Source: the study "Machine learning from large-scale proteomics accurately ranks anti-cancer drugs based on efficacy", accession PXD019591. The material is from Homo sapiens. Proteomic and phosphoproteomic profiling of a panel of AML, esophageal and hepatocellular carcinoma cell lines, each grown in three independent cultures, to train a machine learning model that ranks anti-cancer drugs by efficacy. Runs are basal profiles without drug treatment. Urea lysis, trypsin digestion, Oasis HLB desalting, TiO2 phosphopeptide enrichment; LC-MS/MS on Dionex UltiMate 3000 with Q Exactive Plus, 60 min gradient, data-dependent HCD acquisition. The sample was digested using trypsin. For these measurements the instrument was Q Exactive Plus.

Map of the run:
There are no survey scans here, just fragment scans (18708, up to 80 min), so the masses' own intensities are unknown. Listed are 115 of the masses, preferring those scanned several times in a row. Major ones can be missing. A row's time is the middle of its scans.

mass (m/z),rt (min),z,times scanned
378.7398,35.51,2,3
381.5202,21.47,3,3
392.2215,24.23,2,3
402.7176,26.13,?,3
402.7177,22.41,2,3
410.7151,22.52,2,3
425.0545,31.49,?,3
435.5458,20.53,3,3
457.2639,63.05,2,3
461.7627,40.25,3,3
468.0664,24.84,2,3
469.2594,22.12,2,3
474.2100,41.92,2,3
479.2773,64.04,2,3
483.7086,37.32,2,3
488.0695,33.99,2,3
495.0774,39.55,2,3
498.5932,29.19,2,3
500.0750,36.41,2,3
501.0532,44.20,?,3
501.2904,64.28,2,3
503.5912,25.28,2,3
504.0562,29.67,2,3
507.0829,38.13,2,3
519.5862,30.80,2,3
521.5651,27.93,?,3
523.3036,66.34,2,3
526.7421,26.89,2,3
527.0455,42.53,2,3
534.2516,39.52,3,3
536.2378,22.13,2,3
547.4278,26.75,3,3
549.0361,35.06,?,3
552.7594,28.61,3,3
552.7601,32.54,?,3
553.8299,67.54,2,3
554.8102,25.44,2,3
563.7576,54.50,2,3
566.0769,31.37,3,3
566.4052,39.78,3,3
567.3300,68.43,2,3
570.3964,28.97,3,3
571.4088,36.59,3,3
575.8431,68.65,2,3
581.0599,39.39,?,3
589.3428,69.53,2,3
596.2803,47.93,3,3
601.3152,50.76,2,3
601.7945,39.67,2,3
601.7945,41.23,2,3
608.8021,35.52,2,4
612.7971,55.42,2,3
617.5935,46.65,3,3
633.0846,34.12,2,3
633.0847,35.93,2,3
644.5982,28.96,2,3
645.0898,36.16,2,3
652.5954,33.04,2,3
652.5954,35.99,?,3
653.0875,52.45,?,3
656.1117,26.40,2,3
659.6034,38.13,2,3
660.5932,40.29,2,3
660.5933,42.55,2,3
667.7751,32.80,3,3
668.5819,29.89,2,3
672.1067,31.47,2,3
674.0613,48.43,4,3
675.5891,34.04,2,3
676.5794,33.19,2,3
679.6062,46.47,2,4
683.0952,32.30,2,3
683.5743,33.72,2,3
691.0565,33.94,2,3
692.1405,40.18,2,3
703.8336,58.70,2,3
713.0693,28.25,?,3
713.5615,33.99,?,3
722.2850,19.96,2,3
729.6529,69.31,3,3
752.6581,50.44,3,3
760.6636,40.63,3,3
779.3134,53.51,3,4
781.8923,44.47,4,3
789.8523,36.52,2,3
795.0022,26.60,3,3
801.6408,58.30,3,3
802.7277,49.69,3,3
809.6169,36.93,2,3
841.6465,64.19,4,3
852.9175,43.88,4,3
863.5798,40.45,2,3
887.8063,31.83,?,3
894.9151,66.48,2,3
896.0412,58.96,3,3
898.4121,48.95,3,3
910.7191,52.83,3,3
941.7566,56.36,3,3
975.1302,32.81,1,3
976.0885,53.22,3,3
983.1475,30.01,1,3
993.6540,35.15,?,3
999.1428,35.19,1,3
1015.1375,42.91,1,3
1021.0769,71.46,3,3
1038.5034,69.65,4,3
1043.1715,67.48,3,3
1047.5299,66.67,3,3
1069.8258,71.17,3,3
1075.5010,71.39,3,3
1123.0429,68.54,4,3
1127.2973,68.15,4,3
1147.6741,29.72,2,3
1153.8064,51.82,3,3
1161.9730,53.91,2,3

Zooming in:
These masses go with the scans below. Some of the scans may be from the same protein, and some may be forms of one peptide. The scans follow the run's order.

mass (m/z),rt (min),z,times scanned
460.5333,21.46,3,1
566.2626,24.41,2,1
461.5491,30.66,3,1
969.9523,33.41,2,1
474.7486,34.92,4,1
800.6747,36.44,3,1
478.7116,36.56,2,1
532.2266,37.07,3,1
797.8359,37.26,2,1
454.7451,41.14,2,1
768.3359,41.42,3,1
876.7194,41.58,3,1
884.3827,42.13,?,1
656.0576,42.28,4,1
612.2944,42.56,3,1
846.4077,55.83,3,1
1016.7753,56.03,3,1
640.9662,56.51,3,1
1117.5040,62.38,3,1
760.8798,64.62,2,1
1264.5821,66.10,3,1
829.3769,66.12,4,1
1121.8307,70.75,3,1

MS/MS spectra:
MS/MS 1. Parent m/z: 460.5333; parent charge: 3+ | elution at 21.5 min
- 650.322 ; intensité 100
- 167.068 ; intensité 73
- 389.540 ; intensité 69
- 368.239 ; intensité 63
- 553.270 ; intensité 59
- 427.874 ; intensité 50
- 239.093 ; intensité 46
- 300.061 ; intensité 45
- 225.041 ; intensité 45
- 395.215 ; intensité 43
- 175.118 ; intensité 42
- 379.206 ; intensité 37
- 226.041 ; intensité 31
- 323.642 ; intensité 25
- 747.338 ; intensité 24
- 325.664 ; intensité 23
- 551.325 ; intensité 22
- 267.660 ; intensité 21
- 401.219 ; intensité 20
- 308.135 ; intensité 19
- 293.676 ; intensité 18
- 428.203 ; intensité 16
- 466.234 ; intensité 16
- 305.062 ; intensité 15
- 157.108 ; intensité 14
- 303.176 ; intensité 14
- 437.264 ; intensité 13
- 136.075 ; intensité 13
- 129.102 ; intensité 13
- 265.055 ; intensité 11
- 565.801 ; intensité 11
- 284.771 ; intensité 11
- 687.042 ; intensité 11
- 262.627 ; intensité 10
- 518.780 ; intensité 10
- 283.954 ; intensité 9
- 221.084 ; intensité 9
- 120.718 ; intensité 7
Peptide: KRT[Phospho]PS[Phospho]PSYQR - high
Protein: Zinc finger CCCH domain-containing protein 13 (ZC3H13, Q5T200)
Peak identities: 650.322 = y5; 368.239 = b3-H3PO4; 553.270 = y4; 427.874 = p-H3PO4+++; 175.118 = y1; 325.664 = y5++; 466.234 = y3; 157.108 = y1-H2O; 303.176 = y2; 136.075 = immonium Y

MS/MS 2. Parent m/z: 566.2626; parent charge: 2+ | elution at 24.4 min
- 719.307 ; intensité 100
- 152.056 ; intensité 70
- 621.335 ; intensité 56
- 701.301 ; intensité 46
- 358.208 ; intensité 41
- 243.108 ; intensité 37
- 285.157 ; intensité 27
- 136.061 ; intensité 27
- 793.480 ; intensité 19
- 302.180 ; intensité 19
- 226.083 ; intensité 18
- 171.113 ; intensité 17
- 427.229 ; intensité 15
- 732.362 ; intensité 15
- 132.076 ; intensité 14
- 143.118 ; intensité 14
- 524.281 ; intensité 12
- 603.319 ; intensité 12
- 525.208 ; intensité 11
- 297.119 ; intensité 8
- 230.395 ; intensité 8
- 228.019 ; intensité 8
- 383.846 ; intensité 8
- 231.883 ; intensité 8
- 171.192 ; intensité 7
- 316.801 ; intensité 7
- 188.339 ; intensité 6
Peptide: VANQPPS[Phospho]PGGK - high
Protein: Afadin (AFDN, P55196)
Peak identities: 719.307 = y7; 621.335 = y7-H3PO4; 701.301 = y7-H2O; 358.208 = y4; 243.108 = internal NQ; 285.157 = b3; 171.113 = b2; 427.229 = y5-H3PO4; 143.118 = a2; 524.281 = y6-H3PO4; 525.208 = y5

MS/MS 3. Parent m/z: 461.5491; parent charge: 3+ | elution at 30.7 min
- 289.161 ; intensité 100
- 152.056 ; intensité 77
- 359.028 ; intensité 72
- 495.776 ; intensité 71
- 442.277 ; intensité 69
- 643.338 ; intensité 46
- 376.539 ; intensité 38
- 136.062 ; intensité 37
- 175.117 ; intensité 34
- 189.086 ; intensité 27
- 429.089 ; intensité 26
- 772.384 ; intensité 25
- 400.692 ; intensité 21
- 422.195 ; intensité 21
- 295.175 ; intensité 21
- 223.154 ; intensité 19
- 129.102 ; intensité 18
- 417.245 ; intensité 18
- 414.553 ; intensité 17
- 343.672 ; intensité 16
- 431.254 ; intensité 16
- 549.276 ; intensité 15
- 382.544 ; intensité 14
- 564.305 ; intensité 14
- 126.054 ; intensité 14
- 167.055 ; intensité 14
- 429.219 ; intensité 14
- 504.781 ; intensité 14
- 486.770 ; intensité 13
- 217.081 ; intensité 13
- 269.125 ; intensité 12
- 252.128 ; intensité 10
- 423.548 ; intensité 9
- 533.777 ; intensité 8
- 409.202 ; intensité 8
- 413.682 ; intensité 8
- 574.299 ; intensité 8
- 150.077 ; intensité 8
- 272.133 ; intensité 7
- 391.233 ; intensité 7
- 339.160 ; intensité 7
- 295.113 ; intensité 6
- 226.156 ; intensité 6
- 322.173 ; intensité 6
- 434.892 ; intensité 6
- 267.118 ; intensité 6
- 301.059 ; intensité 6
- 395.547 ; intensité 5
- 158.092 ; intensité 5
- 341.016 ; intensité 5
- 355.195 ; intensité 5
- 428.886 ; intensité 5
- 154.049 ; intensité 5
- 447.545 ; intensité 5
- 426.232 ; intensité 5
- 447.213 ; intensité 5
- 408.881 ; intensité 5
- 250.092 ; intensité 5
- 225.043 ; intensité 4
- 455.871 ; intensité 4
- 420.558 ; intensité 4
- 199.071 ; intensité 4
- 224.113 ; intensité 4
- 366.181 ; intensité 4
Peptide: not identified

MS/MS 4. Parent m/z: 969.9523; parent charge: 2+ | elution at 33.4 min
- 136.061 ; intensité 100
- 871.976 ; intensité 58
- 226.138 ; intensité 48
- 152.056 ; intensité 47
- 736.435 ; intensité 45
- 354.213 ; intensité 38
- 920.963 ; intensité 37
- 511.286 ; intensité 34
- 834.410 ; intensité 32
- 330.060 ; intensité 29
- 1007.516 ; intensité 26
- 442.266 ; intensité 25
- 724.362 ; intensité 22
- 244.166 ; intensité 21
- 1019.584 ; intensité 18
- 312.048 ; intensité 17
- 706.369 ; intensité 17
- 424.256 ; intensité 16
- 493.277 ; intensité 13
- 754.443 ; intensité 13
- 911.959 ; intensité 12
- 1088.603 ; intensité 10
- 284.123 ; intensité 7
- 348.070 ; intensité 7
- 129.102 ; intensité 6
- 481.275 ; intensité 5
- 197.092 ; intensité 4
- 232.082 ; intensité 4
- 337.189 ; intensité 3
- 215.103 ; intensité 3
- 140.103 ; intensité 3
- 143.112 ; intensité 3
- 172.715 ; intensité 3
Peptide: [Acetyl]-ATSPQKS[Phospho]PSVPKS[Phospho]PTPK - low / [Acetyl]-ATS[Phospho]PQKSPSVPKS[Phospho]PTPK - very low
Protein: Alpha-parvin (PARVA, Q9NVD7)
Peak identities, taking the likeliest candidate: 736.435 = y7-H3PO4; 354.213 = internal PQK; 920.963 = p-H3PO4++; 511.286 = y5-H3PO4; 834.410 = y7; 1007.516 = b10-H3PO4; 442.266 = y4; 724.362 = b7-H3PO4; 244.166 = y2; 1019.584 = y10-H3PO4; 424.256 = y4-H2O; 284.123 = b3-H2O; 129.102 = y1-H2O; 197.092 = b2-H2O; 215.103 = b2

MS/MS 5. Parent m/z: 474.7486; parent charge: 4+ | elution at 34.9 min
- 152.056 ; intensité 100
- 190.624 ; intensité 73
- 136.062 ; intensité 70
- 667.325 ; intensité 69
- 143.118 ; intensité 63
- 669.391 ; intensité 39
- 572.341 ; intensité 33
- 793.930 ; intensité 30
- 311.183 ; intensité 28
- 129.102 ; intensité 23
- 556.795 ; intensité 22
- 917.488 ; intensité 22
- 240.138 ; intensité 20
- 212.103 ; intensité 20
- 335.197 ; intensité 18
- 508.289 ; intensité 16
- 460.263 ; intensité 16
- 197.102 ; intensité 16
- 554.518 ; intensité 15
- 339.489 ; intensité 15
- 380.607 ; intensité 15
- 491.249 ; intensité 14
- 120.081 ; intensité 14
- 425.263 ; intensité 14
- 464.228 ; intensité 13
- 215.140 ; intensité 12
Peptide: GRPPAEKLS[Phospho]PNPPNLTK - fairly high
Protein: SWI/SNF-related matrix-associated actin-dependent regulator of chromatin subfamily A member 4 (SMARCA4, P51532)
Peak identities: 669.391 = y6; 572.341 = y5; 311.183 = b3; 129.102 = y1-H2O; 240.138 = b5++; 335.197 = y6++; 508.289 = b10-H3PO4++; 197.102 = b2-NH3

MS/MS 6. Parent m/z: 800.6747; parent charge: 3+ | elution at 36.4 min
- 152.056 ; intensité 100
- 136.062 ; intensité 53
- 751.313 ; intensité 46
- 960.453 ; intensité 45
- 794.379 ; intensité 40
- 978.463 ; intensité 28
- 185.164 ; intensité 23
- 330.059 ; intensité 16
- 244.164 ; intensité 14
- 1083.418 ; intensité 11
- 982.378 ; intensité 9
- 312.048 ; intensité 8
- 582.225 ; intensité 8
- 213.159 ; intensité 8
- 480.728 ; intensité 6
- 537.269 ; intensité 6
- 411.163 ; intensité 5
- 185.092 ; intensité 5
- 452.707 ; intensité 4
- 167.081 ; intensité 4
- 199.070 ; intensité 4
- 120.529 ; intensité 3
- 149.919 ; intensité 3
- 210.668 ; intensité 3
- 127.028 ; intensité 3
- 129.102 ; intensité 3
Peptide: VLSANHGDPSIQTS[Phospho]GSEQTS[Phospho]PK - very low / VLSANHGDPSIQTSGS[Phospho]EQTS[Phospho]PK - very low / VLSANHGDPSIQTSGSEQT[Phospho]S[Phospho]PK - very low / VLSANHGDPSIQT[Phospho]SGSEQTS[Phospho]PK - very low
Protein: Protein bicaudal C homolog 1 (BICC1, Q9H694)
Peak identities, taking the likeliest candidate: 960.453 = b10-H2O; 794.379 = b8; 978.463 = b10; 185.164 = a2; 244.164 = y2; 982.378 = y9-H3PO4; 213.159 = b2; 480.728 = b10-H2O++; 537.269 = b11-H2O++; 411.163 = y3; 185.092 = internal PS; 167.081 = internal PS-H2O; 129.102 = y1-H2O

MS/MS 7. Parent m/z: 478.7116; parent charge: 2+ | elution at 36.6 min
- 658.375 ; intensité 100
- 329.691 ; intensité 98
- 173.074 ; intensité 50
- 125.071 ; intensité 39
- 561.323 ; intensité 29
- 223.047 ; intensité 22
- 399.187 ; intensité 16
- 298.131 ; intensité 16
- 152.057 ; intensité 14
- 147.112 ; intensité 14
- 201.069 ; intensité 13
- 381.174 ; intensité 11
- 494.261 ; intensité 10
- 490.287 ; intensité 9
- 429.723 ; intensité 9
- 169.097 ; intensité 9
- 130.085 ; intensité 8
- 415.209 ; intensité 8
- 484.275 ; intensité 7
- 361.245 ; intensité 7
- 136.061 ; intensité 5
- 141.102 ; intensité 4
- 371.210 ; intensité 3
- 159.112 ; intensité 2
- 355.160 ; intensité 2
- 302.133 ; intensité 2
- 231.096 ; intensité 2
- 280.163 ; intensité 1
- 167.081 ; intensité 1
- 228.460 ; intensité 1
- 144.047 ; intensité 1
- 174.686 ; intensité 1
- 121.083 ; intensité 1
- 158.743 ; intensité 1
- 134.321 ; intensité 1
Peptide: S[Phospho]MPAETIK - high
Protein: Protein bicaudal C homolog 1 (BICC1, Q9H694)
Peak identities: 658.375 = y6; 329.691 = y6++; 561.323 = y5; 399.187 = internal PAET; 147.112 = y1; 201.069 = b2-H3PO4; 490.287 = y4; 429.723 = p-H3PO4++; 169.097 = internal PA; 130.085 = y1-NH3; 361.245 = y3; 141.102 = internal PA-CO; 302.133 = internal AET; 231.096 = internal ET

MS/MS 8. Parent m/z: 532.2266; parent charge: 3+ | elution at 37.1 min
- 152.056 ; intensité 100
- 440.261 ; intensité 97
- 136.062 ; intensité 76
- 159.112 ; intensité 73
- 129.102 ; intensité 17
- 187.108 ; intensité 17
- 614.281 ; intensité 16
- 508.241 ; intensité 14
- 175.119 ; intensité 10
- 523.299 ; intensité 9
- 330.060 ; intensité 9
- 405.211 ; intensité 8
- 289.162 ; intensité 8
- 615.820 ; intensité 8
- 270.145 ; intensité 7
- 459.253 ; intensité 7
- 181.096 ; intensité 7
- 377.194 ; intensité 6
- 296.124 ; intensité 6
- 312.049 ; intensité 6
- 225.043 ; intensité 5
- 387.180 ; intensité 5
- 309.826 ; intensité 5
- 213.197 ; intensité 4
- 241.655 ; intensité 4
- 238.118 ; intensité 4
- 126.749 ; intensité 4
Peptide: SVT[Phospho]PDSLGHT[Phospho]PPAR - medium / SVT[Phospho]PDS[Phospho]LGHTPPAR - very low / S[Phospho]VTPDSLGHT[Phospho]PPAR - very low
Protein: Insulin receptor substrate 1 (IRS1, P35568)
Peak identities, taking the likeliest candidate: 440.261 = y4; 159.112 = a2; 187.108 = b2; 614.281 = y11++; 508.241 = y9++; 175.119 = y1; 523.299 = y5-H3PO4; 270.145 = b3-H3PO4; 459.253 = y9-H3PO4++

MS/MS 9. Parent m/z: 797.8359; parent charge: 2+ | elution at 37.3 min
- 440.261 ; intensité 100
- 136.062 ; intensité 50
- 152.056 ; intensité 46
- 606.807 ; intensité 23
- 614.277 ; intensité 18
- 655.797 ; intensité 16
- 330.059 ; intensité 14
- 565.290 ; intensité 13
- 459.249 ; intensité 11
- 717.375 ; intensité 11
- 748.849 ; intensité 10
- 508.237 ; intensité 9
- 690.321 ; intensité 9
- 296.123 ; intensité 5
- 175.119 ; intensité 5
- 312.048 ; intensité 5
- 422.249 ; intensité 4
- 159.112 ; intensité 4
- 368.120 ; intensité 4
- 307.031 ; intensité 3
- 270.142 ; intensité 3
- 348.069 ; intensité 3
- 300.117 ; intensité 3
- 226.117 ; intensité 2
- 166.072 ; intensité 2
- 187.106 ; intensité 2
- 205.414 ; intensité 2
Peptide: SVT[Phospho]PDSLGHT[Phospho]PPAR - fairly high / SVT[Phospho]PDS[Phospho]LGHTPPAR - very low
Protein: Insulin receptor substrate 1 (IRS1, P35568)
Peak identities, taking the likeliest candidate: 440.261 = y4; 614.277 = y11++; 655.797 = y12-H3PO4++; 565.290 = y11-H3PO4++; 459.249 = y9-H3PO4++; 717.375 = y7-H3PO4; 748.849 = p-H3PO4++; 508.237 = y9++; 175.119 = y1; 422.249 = y4-H2O; 159.112 = a2; 368.120 = b3; 270.142 = b3-H3PO4; 300.117 = internal PDS; 187.106 = b2

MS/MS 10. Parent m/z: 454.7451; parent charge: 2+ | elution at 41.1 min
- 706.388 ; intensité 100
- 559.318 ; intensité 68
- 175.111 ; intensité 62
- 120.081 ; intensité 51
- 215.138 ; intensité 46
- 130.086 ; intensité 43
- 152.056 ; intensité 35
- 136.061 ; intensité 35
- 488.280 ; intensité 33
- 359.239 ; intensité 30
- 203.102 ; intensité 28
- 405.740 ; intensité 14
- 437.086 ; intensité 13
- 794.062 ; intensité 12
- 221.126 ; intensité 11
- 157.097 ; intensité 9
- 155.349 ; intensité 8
Peptide: unassigned

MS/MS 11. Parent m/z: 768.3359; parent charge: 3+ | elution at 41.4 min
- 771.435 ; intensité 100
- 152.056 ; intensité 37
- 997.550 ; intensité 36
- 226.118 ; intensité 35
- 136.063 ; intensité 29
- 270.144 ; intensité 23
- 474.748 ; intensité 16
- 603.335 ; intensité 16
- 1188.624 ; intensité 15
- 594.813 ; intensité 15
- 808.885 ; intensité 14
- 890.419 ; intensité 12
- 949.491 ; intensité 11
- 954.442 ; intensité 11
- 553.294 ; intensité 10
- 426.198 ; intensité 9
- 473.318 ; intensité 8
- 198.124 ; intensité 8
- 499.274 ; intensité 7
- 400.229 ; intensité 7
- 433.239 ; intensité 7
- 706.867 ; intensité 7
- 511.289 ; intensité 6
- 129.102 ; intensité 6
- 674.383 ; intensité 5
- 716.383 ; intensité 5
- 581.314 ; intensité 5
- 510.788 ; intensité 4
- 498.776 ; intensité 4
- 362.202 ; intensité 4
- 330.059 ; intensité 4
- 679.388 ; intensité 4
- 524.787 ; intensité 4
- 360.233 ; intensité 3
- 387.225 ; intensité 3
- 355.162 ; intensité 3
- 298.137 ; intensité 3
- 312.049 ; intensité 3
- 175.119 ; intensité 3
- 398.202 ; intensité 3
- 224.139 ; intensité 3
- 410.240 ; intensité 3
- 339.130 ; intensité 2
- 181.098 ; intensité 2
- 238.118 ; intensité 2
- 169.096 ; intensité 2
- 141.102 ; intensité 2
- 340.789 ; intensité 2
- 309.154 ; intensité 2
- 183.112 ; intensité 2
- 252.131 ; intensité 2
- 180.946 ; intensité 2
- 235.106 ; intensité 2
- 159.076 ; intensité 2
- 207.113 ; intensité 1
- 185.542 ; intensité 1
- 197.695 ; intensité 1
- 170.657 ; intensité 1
Peptide: DS[Phospho]LGAYASQDANEQGQDLGKR - fairly high
Protein: 182 kDa tankyrase-1-binding protein (TNKS1BP1, Q9C0C2)
Peak identities: 808.885 = y15++; 890.419 = y16++; 954.442 = y18++; 426.198 = b5-H3PO4; 473.318 = y4; 360.233 = y3; 355.162 = b4-H3PO4; 298.137 = b3-H3PO4; 175.119 = y1

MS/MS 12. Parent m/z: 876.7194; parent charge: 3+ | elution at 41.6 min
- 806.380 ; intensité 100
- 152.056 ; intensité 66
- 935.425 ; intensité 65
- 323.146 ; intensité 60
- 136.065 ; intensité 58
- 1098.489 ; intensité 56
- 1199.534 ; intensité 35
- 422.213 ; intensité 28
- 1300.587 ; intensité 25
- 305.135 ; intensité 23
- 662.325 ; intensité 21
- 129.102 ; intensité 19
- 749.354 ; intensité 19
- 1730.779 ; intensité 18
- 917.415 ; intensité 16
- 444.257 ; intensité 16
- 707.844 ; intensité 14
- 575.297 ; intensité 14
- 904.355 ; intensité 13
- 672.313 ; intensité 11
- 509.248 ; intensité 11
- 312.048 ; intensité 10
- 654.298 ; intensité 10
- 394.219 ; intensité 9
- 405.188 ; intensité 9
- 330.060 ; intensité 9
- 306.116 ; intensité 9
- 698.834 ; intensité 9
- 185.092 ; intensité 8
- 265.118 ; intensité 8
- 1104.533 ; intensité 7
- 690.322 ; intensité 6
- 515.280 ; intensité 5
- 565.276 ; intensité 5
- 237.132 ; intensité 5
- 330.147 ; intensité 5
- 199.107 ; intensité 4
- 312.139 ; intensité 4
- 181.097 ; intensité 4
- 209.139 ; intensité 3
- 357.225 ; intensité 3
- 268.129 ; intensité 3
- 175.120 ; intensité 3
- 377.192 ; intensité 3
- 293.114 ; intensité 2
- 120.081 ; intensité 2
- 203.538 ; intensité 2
Peptide: ANHVSYKPTMTTTYEGSSMSLS[Phospho]R - medium / ANHVSYKPTMTTTYEGSSMS[Phospho]LSR - very low
Protein: Protein bicaudal C homolog 1 (BICC1, Q9H694)
Peak identities, taking the likeliest candidate: 806.380 = y8-H3PO4; 935.425 = y9-H3PO4; 323.146 = b3; 1098.489 = y10-H3PO4; 1199.534 = y11-H3PO4; 422.213 = b4; 1300.587 = y12-H3PO4; 305.135 = b3-H2O; 662.325 = y6-H3PO4; 749.354 = y7-H3PO4; 1730.779 = y16-H3PO4; 444.257 = y4-H3PO4; 707.844 = b13-H2O++; 575.297 = y5-H3PO4; 904.355 = y8; 672.313 = b6; 509.248 = b5; 654.298 = b6-H2O; 394.219 = a4; 405.188 = b4-NH3; 306.116 = b3-NH3; 265.118 = internal TY; 1104.533 = y20-H3PO4++; 565.276 = b10++; 237.132 = internal HV; 330.147 = internal PTM; 199.107 = internal PT; 312.139 = internal PTM-H2O; 181.097 = internal PT-H2O; 209.139 = internal HV-CO; 357.225 = y3-H3PO4; 175.120 = y1; 293.114 = internal YE

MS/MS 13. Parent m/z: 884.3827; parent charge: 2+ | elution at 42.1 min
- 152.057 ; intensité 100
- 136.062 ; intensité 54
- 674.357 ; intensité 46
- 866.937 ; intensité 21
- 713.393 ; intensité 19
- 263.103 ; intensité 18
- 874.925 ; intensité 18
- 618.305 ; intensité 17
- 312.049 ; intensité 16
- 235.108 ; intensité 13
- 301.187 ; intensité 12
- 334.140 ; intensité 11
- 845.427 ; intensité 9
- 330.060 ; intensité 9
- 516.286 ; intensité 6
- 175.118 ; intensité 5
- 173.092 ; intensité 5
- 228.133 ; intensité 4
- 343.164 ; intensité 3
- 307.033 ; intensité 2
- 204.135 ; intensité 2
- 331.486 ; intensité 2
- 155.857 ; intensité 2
Peptide: DFATPSLHTS[Phospho]DQSPGK - very low / DFATPSLHTSDQS[Phospho]PGK - very low / DFATPS[Phospho]LHTSDQSPGK - very low / DFATPSLHT[Phospho]SDQSPGK - very low
Protein: E3 ubiquitin-protein ligase RNF213 (RNF213, Q63HN8)
Peak identities, taking the likeliest candidate: 263.103 = b2; 618.305 = y12-H3PO4++; 235.108 = a2; 301.187 = y3; 334.140 = b3; 204.135 = y2

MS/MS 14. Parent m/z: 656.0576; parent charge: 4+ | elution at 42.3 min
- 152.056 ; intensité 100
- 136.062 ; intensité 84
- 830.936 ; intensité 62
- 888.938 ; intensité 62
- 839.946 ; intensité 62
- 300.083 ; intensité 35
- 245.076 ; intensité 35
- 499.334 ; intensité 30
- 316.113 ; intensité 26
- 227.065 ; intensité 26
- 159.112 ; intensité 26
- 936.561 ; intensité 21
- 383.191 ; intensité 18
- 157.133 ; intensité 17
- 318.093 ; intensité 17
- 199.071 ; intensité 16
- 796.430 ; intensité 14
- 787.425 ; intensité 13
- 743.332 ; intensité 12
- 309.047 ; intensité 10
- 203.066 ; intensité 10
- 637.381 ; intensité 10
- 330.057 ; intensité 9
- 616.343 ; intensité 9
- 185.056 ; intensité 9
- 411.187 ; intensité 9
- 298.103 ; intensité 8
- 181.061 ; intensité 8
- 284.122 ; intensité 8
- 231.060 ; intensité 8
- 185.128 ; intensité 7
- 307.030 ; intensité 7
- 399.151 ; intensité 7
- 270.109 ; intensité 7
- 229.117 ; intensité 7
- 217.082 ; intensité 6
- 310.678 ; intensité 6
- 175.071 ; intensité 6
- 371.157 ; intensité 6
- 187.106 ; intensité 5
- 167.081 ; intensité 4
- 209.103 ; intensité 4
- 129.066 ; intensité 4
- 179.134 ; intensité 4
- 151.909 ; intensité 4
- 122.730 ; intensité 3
Peptide: EDALDDSVSSSSVHASPLASS[Phospho]PVRK - low / EDALDDSVSSSSVHASPLAS[Phospho]SPVRK - very low / EDALDDSVSSSSVHAS[Phospho]PLASSPVRK - very low
Protein: E3 SUMO-protein ligase RanBP2 (RANBP2, P49792) (or a close relative)
Peak identities, taking the likeliest candidate: 888.938 = y17++; 839.946 = y17-H3PO4++; 300.083 = internal DDS-H2O; 245.076 = b2; 499.334 = y4; 316.113 = b3; 227.065 = b2-H2O; 936.561 = y9-H3PO4; 318.093 = internal DDS; 796.430 = y16-H3PO4++; 616.343 = y12-H3PO4++; 411.187 = b4-H2O; 298.103 = b3-H2O; 217.082 = a2

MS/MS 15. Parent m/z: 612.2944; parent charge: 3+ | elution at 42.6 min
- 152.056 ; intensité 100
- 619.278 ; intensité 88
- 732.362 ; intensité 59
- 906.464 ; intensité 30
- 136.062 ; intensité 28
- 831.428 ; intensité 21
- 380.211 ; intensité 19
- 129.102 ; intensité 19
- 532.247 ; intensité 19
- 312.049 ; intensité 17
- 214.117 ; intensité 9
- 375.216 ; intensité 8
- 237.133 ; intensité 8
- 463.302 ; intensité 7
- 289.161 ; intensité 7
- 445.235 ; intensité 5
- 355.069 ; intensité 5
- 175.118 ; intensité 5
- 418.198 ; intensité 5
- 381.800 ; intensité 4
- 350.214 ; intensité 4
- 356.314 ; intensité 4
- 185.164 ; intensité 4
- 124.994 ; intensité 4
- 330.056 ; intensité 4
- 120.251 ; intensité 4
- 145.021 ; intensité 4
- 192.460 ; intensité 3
Peptide: HVILSGS[Phospho]TEVISNEGGR - low / HVILS[Phospho]GSTEVISNEGGR - low / HVILSGST[Phospho]EVISNEGGR - very low
Protein: Inactive tyrosine-protein kinase PEAK1 (PEAK1, Q9H792)
Peak identities, taking the likeliest candidate: 619.278 = y6; 732.362 = y7; 906.464 = b9-H3PO4; 831.428 = y8; 532.247 = y5; 237.133 = b2; 463.302 = b4; 289.161 = y3; 175.118 = y1; 418.198 = y4; 350.214 = b3

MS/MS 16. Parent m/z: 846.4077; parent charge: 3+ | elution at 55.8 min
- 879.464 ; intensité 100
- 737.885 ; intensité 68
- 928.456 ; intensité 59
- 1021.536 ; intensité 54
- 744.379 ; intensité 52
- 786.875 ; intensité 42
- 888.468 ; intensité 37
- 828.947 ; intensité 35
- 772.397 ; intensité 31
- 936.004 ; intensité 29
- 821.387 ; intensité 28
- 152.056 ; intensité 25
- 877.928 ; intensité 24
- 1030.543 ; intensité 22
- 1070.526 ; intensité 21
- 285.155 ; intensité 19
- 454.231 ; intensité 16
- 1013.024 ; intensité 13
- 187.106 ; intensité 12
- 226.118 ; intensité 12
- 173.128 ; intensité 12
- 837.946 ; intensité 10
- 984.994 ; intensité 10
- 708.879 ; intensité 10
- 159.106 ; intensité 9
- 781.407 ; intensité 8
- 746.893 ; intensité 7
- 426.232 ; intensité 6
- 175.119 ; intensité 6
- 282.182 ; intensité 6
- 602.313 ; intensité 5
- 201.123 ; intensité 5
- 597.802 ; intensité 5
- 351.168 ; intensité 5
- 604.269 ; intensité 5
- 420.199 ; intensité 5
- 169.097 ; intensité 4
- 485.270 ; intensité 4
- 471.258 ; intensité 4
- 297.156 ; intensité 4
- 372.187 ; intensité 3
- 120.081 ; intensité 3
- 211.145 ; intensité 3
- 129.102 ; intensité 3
Peptide: VSIGNITLS[Phospho]PAISRHS[Phospho]PVQMNR - medium / VSIGNITLS[Phospho]PAIS[Phospho]RHSPVQMNR - very low
Protein: F-BAR domain only protein 2 (FCHO2, Q0JRZ9)
Peak identities, taking the likeliest candidate: 737.885 = y13-H3PO4++; 928.456 = y16-H3PO4++; 744.379 = y6; 786.875 = y13++; 821.387 = y14-H3PO4++; 877.928 = y15-H3PO4++; 1070.526 = y19-H3PO4++; 285.155 = internal IGN; 454.231 = b5-NH3; 187.106 = b2; 173.128 = internal SI-CO; 984.994 = y17-H3PO4++; 175.119 = y1; 282.182 = b3-H2O; 201.123 = internal SI; 420.199 = y3; 169.097 = b2-H2O; 471.258 = b5; 372.187 = internal SIGN

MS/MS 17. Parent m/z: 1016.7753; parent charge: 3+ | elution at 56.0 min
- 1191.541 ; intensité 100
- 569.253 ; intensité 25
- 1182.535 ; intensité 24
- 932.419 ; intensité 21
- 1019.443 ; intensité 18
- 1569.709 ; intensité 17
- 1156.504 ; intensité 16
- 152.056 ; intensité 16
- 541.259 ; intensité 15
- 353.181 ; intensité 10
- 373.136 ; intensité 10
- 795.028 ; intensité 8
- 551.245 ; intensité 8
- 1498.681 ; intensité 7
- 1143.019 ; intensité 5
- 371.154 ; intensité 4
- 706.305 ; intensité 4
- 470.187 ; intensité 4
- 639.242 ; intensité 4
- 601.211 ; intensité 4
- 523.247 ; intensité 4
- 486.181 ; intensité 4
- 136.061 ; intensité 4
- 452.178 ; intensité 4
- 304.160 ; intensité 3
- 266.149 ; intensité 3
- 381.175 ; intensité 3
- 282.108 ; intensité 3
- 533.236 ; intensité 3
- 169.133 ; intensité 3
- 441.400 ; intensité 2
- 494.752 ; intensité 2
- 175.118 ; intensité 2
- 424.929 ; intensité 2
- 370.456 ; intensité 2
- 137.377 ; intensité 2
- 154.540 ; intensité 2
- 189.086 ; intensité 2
Peptide: STDS[Phospho]PVPGSEDDLVAGATLHSPEWSEER - fairly high
Protein: Protein bicaudal C homolog 1 (BICC1, Q9H694)
Peak identities: 1191.541 = y22++; 569.253 = b6-H3PO4; 1182.535 = y22-H2O++; 932.419 = y7; 1019.443 = y8; 1569.709 = y14; 1156.504 = y9; 373.136 = b4-H3PO4; 1498.681 = y13; 1143.019 = y21++; 371.154 = internal PGSE; 706.305 = y5; 470.187 = b5-H3PO4; 601.211 = internal PGSEDD; 486.181 = internal PGSED; 304.160 = y2; 175.118 = y1; 189.086 = b2

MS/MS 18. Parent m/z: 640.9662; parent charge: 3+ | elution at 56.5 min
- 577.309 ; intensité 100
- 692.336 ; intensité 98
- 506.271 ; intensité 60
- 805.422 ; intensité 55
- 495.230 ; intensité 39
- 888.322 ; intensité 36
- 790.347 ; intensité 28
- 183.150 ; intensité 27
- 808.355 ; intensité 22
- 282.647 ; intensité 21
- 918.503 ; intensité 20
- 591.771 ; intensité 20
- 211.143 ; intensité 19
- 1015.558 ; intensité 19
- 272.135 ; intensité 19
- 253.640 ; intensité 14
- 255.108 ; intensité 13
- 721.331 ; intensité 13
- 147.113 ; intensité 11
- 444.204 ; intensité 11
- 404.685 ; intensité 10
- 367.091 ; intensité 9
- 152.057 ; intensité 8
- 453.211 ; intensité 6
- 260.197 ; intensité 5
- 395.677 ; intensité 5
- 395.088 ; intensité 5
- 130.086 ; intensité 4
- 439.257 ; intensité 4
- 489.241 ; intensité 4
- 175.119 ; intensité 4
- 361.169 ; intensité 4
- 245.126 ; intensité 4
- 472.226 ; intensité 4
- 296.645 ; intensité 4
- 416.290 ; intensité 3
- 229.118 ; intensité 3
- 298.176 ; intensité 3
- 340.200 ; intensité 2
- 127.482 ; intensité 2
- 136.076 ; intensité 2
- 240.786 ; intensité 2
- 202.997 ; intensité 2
Peptide: DRPGS[Phospho]PESPLLDAPFSR - high
Protein: Protein Shroom3 (SHROOM3, Q8TF72)
Peak identities: 577.309 = y5; 692.336 = y6; 506.271 = y4; 805.422 = y7; 495.230 = b5-H3PO4; 888.322 = b8-H2O; 183.150 = internal PL-CO; 808.355 = b8-H3PO4; 918.503 = y8; 211.143 = internal PL; 1015.558 = y9; 272.135 = b2; 253.640 = y4++; 255.108 = b2-NH3; 721.331 = b7-H3PO4; 404.685 = b8-H3PO4++; 453.211 = b9-H3PO4++; 439.257 = internal PLLD; 489.241 = y4-NH3; 175.119 = y1; 361.169 = b7-H3PO4++; 245.126 = y2-NH3; 296.645 = b6-H3PO4++; 229.118 = internal LD; 298.176 = internal SPL

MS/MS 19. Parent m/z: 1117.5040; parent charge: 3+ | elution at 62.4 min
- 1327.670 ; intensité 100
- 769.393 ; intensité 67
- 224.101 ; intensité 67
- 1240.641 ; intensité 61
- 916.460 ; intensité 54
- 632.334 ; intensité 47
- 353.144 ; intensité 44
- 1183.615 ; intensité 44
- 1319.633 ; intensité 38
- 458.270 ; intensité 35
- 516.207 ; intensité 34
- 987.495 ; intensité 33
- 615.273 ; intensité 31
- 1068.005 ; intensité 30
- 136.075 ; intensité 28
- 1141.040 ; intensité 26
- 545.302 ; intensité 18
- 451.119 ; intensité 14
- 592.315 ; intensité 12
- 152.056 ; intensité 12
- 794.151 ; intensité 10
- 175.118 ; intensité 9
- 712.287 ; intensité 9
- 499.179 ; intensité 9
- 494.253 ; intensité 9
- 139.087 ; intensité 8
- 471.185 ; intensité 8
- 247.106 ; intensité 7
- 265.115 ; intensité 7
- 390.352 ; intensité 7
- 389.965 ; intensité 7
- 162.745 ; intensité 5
Peptide: S[Phospho]PGEYVNIEFGSDQSGYLSGPVAFHSSPSVR - high
Protein: Insulin receptor substrate 1 (IRS1, P35568)
Peak identities: 1327.670 = y13; 769.393 = y7; 224.101 = b3-H3PO4; 1240.641 = y12; 916.460 = y8; 632.334 = y6; 353.144 = b4-H3PO4; 1183.615 = y11; 1319.633 = y25++; 458.270 = y4; 516.207 = b5-H3PO4; 987.495 = y9; 615.273 = b6-H3PO4; 1068.005 = y21++; 136.075 = immonium Y; 545.302 = y5; 451.119 = b4; 592.315 = y11++; 175.118 = y1; 494.253 = y9++

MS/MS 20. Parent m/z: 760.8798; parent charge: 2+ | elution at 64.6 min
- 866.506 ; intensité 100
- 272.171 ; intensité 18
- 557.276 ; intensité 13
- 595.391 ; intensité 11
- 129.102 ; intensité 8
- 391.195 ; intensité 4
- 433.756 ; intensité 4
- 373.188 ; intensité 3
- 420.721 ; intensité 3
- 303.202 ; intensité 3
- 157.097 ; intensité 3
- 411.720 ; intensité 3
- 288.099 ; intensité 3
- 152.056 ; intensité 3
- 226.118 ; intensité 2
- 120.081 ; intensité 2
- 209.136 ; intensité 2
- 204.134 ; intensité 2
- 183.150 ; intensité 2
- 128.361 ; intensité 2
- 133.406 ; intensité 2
Peptide: GVSMS[Phospho]LPSSPLLPR - low / GVS[Phospho]MSLPSSPLLPR - low
Protein: Protein TANC1 (TANC1, Q9C0D5)
Peak identities, taking the likeliest candidate: 866.506 = y8; 272.171 = y2; 557.276 = b6-H3PO4; 595.391 = y5; 129.102 = a2; 433.756 = y8++; 157.097 = b2; 226.118 = b3-H2O

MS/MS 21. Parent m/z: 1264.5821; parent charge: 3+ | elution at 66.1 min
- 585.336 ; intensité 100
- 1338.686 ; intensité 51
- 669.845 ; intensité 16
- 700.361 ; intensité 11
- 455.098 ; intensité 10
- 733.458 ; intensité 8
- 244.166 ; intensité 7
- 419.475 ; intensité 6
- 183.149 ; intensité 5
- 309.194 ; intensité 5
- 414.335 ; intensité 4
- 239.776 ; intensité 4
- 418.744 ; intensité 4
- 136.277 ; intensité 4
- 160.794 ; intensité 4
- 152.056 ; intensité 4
Peptide: AEPMPSASSAPPASSLYSS[Phospho]PVNSSAPLAEDIDPELAR - very low / AEPMPSASSAPPASSLY[Phospho]SSPVNSSAPLAEDIDPELAR - very low / AEPMPSASS[Phospho]APPASSLYSSPVNSSAPLAEDIDPELAR - very low / AEPMPS[Phospho]ASSAPPASSLYSSPVNSSAPLAEDIDPELAR - very low
Protein: Hepatocyte growth factor-regulated tyrosine kinase substrate (HGS, O14964), if the peptide is right
Peak identities, taking the likeliest candidate: 585.336 = y5; 1338.686 = y12; 669.845 = y12++; 700.361 = y6

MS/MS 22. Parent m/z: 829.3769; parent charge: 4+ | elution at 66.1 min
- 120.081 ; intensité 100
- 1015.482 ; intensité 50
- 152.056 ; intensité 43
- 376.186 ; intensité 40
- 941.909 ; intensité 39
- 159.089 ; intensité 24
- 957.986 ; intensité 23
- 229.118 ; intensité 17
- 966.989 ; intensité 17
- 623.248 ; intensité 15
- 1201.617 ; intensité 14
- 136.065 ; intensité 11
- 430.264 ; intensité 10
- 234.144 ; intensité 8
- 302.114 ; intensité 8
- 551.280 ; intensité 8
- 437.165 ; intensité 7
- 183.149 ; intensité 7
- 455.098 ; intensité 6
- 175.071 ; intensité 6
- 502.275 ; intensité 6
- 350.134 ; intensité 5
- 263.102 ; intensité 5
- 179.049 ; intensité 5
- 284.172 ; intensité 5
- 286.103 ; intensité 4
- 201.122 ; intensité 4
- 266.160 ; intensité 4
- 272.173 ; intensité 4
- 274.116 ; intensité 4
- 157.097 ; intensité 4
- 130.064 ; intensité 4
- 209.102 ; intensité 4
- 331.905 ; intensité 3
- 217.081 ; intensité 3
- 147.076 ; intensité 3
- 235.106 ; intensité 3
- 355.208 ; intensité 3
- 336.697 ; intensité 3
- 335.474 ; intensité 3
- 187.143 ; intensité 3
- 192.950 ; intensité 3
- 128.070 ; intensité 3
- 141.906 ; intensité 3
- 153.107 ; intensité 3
Peptide: SSFDWLTGSSTDPLVDHTS[Phospho]PSSDSLLFAHK - medium / SSFDWLTGSSTDPLVDHT[Phospho]SPSSDSLLFAHK - very low
Protein: DNA-dependent protein kinase catalytic subunit (PRKDC, P78527)
Peak identities, taking the likeliest candidate: 120.081 = immonium F; 159.089 = immonium W; 966.989 = y18-H3PO4++; 623.248 = b5; 1201.617 = y11; 437.165 = b4; 175.071 = b2; 502.275 = y4; 350.134 = internal SFD; 284.172 = y2; 266.160 = y2-H2O; 147.076 = a2; 355.208 = y3

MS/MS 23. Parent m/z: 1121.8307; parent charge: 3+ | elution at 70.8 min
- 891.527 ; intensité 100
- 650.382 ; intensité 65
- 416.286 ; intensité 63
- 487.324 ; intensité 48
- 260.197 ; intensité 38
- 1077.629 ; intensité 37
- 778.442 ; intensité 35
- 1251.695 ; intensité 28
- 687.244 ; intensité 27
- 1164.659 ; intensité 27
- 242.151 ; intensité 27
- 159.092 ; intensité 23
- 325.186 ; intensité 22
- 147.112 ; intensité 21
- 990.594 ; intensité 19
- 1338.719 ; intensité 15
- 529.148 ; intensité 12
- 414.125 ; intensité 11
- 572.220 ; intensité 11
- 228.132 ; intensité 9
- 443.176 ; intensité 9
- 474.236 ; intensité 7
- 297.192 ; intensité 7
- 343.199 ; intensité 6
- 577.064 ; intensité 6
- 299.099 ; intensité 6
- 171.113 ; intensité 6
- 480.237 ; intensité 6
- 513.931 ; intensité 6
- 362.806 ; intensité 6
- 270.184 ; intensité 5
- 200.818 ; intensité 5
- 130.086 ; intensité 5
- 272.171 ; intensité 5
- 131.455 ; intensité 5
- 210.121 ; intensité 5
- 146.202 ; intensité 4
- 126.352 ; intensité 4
Peptide: LGATPETDEDLAWDS[Phospho]DNDSSSSVLQYAGVLK - low / LGATPET[Phospho]DEDLAWDSDNDSSSSVLQYAGVLK - very low / LGAT[Phospho]PETDEDLAWDSDNDSSSSVLQYAGVLK - very low
Protein: Uncharacterized protein C19orf47 (C19orf47, Q8N9M1)
Peak identities, taking the likeliest candidate: 891.527 = y8; 650.382 = y6; 416.286 = y4; 487.324 = y5; 260.197 = y2; 1077.629 = y10; 778.442 = y7; 1251.695 = y12; 687.244 = internal PETDED; 1164.659 = y11; 242.151 = b3; 159.092 = immonium W; 325.186 = b4-H2O; 147.112 = y1; 990.594 = y9; 1338.719 = y13; 572.220 = internal PETDE; 228.132 = internal AGV; 443.176 = internal PETD; 343.199 = b4; 171.113 = b2; 130.086 = y1-NH3

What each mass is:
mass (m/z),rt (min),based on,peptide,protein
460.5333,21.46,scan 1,KRT[Phospho]PS[Phospho]PSYQR,ZC3H13
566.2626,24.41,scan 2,VANQPPS[Phospho]PGGK,AFDN
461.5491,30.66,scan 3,unknown,-
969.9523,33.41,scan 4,[Acetyl]-ATSPQKS[Phospho]PSVPKS[Phospho]PTPK (site uncertain),PARVA
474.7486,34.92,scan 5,GRPPAEKLS[Phospho]PNPPNLTK,SMARCA4
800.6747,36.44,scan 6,VLSANHGDPSIQTS[Phospho]GSEQTS[Phospho]PK (site uncertain),BICC1
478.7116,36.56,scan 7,S[Phospho]MPAETIK,BICC1
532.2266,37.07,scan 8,SVT[Phospho]PDSLGHT[Phospho]PPAR (site uncertain),IRS1
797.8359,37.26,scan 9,SVT[Phospho]PDSLGHT[Phospho]PPAR (site uncertain),IRS1
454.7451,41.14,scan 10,unknown,-
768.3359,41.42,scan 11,DS[Phospho]LGAYASQDANEQGQDLGKR,TNKS1BP1
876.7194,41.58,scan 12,ANHVSYKPTMTTTYEGSSMSLS[Phospho]R (site uncertain),BICC1
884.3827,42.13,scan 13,DFATPSLHTS[Phospho]DQSPGK (site uncertain),RNF213
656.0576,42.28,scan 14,EDALDDSVSSSSVHASPLASS[Phospho]PVRK (site uncertain),RANBP2 (or a close relative)
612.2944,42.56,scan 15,HVILSGS[Phospho]TEVISNEGGR (site uncertain),PEAK1
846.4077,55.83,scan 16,VSIGNITLS[Phospho]PAISRHS[Phospho]PVQMNR (site uncertain),FCHO2
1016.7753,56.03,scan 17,STDS[Phospho]PVPGSEDDLVAGATLHSPEWSEER,BICC1
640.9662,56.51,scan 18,DRPGS[Phospho]PESPLLDAPFSR,SHROOM3
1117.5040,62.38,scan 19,S[Phospho]PGEYVNIEFGSDQSGYLSGPVAFHSSPSVR,IRS1
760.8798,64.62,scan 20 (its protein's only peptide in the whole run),GVSMS[Phospho]LPSSPLLPR (site uncertain),TANC1 (rests on one peptide)
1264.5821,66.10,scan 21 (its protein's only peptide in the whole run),AEPMPSASSAPPASSLYSS[Phospho]PVNSSAPLAEDIDPELAR (only a guess),"HGS, if the peptide is right (rests on one peptide)"
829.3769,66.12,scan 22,SSFDWLTGSSTDPLVDHTS[Phospho]PSSDSLLFAHK (site uncertain),PRKDC
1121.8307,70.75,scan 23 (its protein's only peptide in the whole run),LGATPETDEDLAWDS[Phospho]DNDSSSSVLQYAGVLK (site uncertain),C19orf47 (rests on one peptide)

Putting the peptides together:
- Scans 6, 7, 12 and 17: 4 peptides of Protein bicaudal C homolog 1 (BICC1, Q9H694). These scans cover residues 23-50, 593-614, 766-773 and 778-800 of its 974 residues.
- Scans 8, 9 and 19: 2 peptides of Insulin receptor substrate 1 (IRS1, P35568). These scans cover residues 444-457 and 892-922 of its 1242 residues.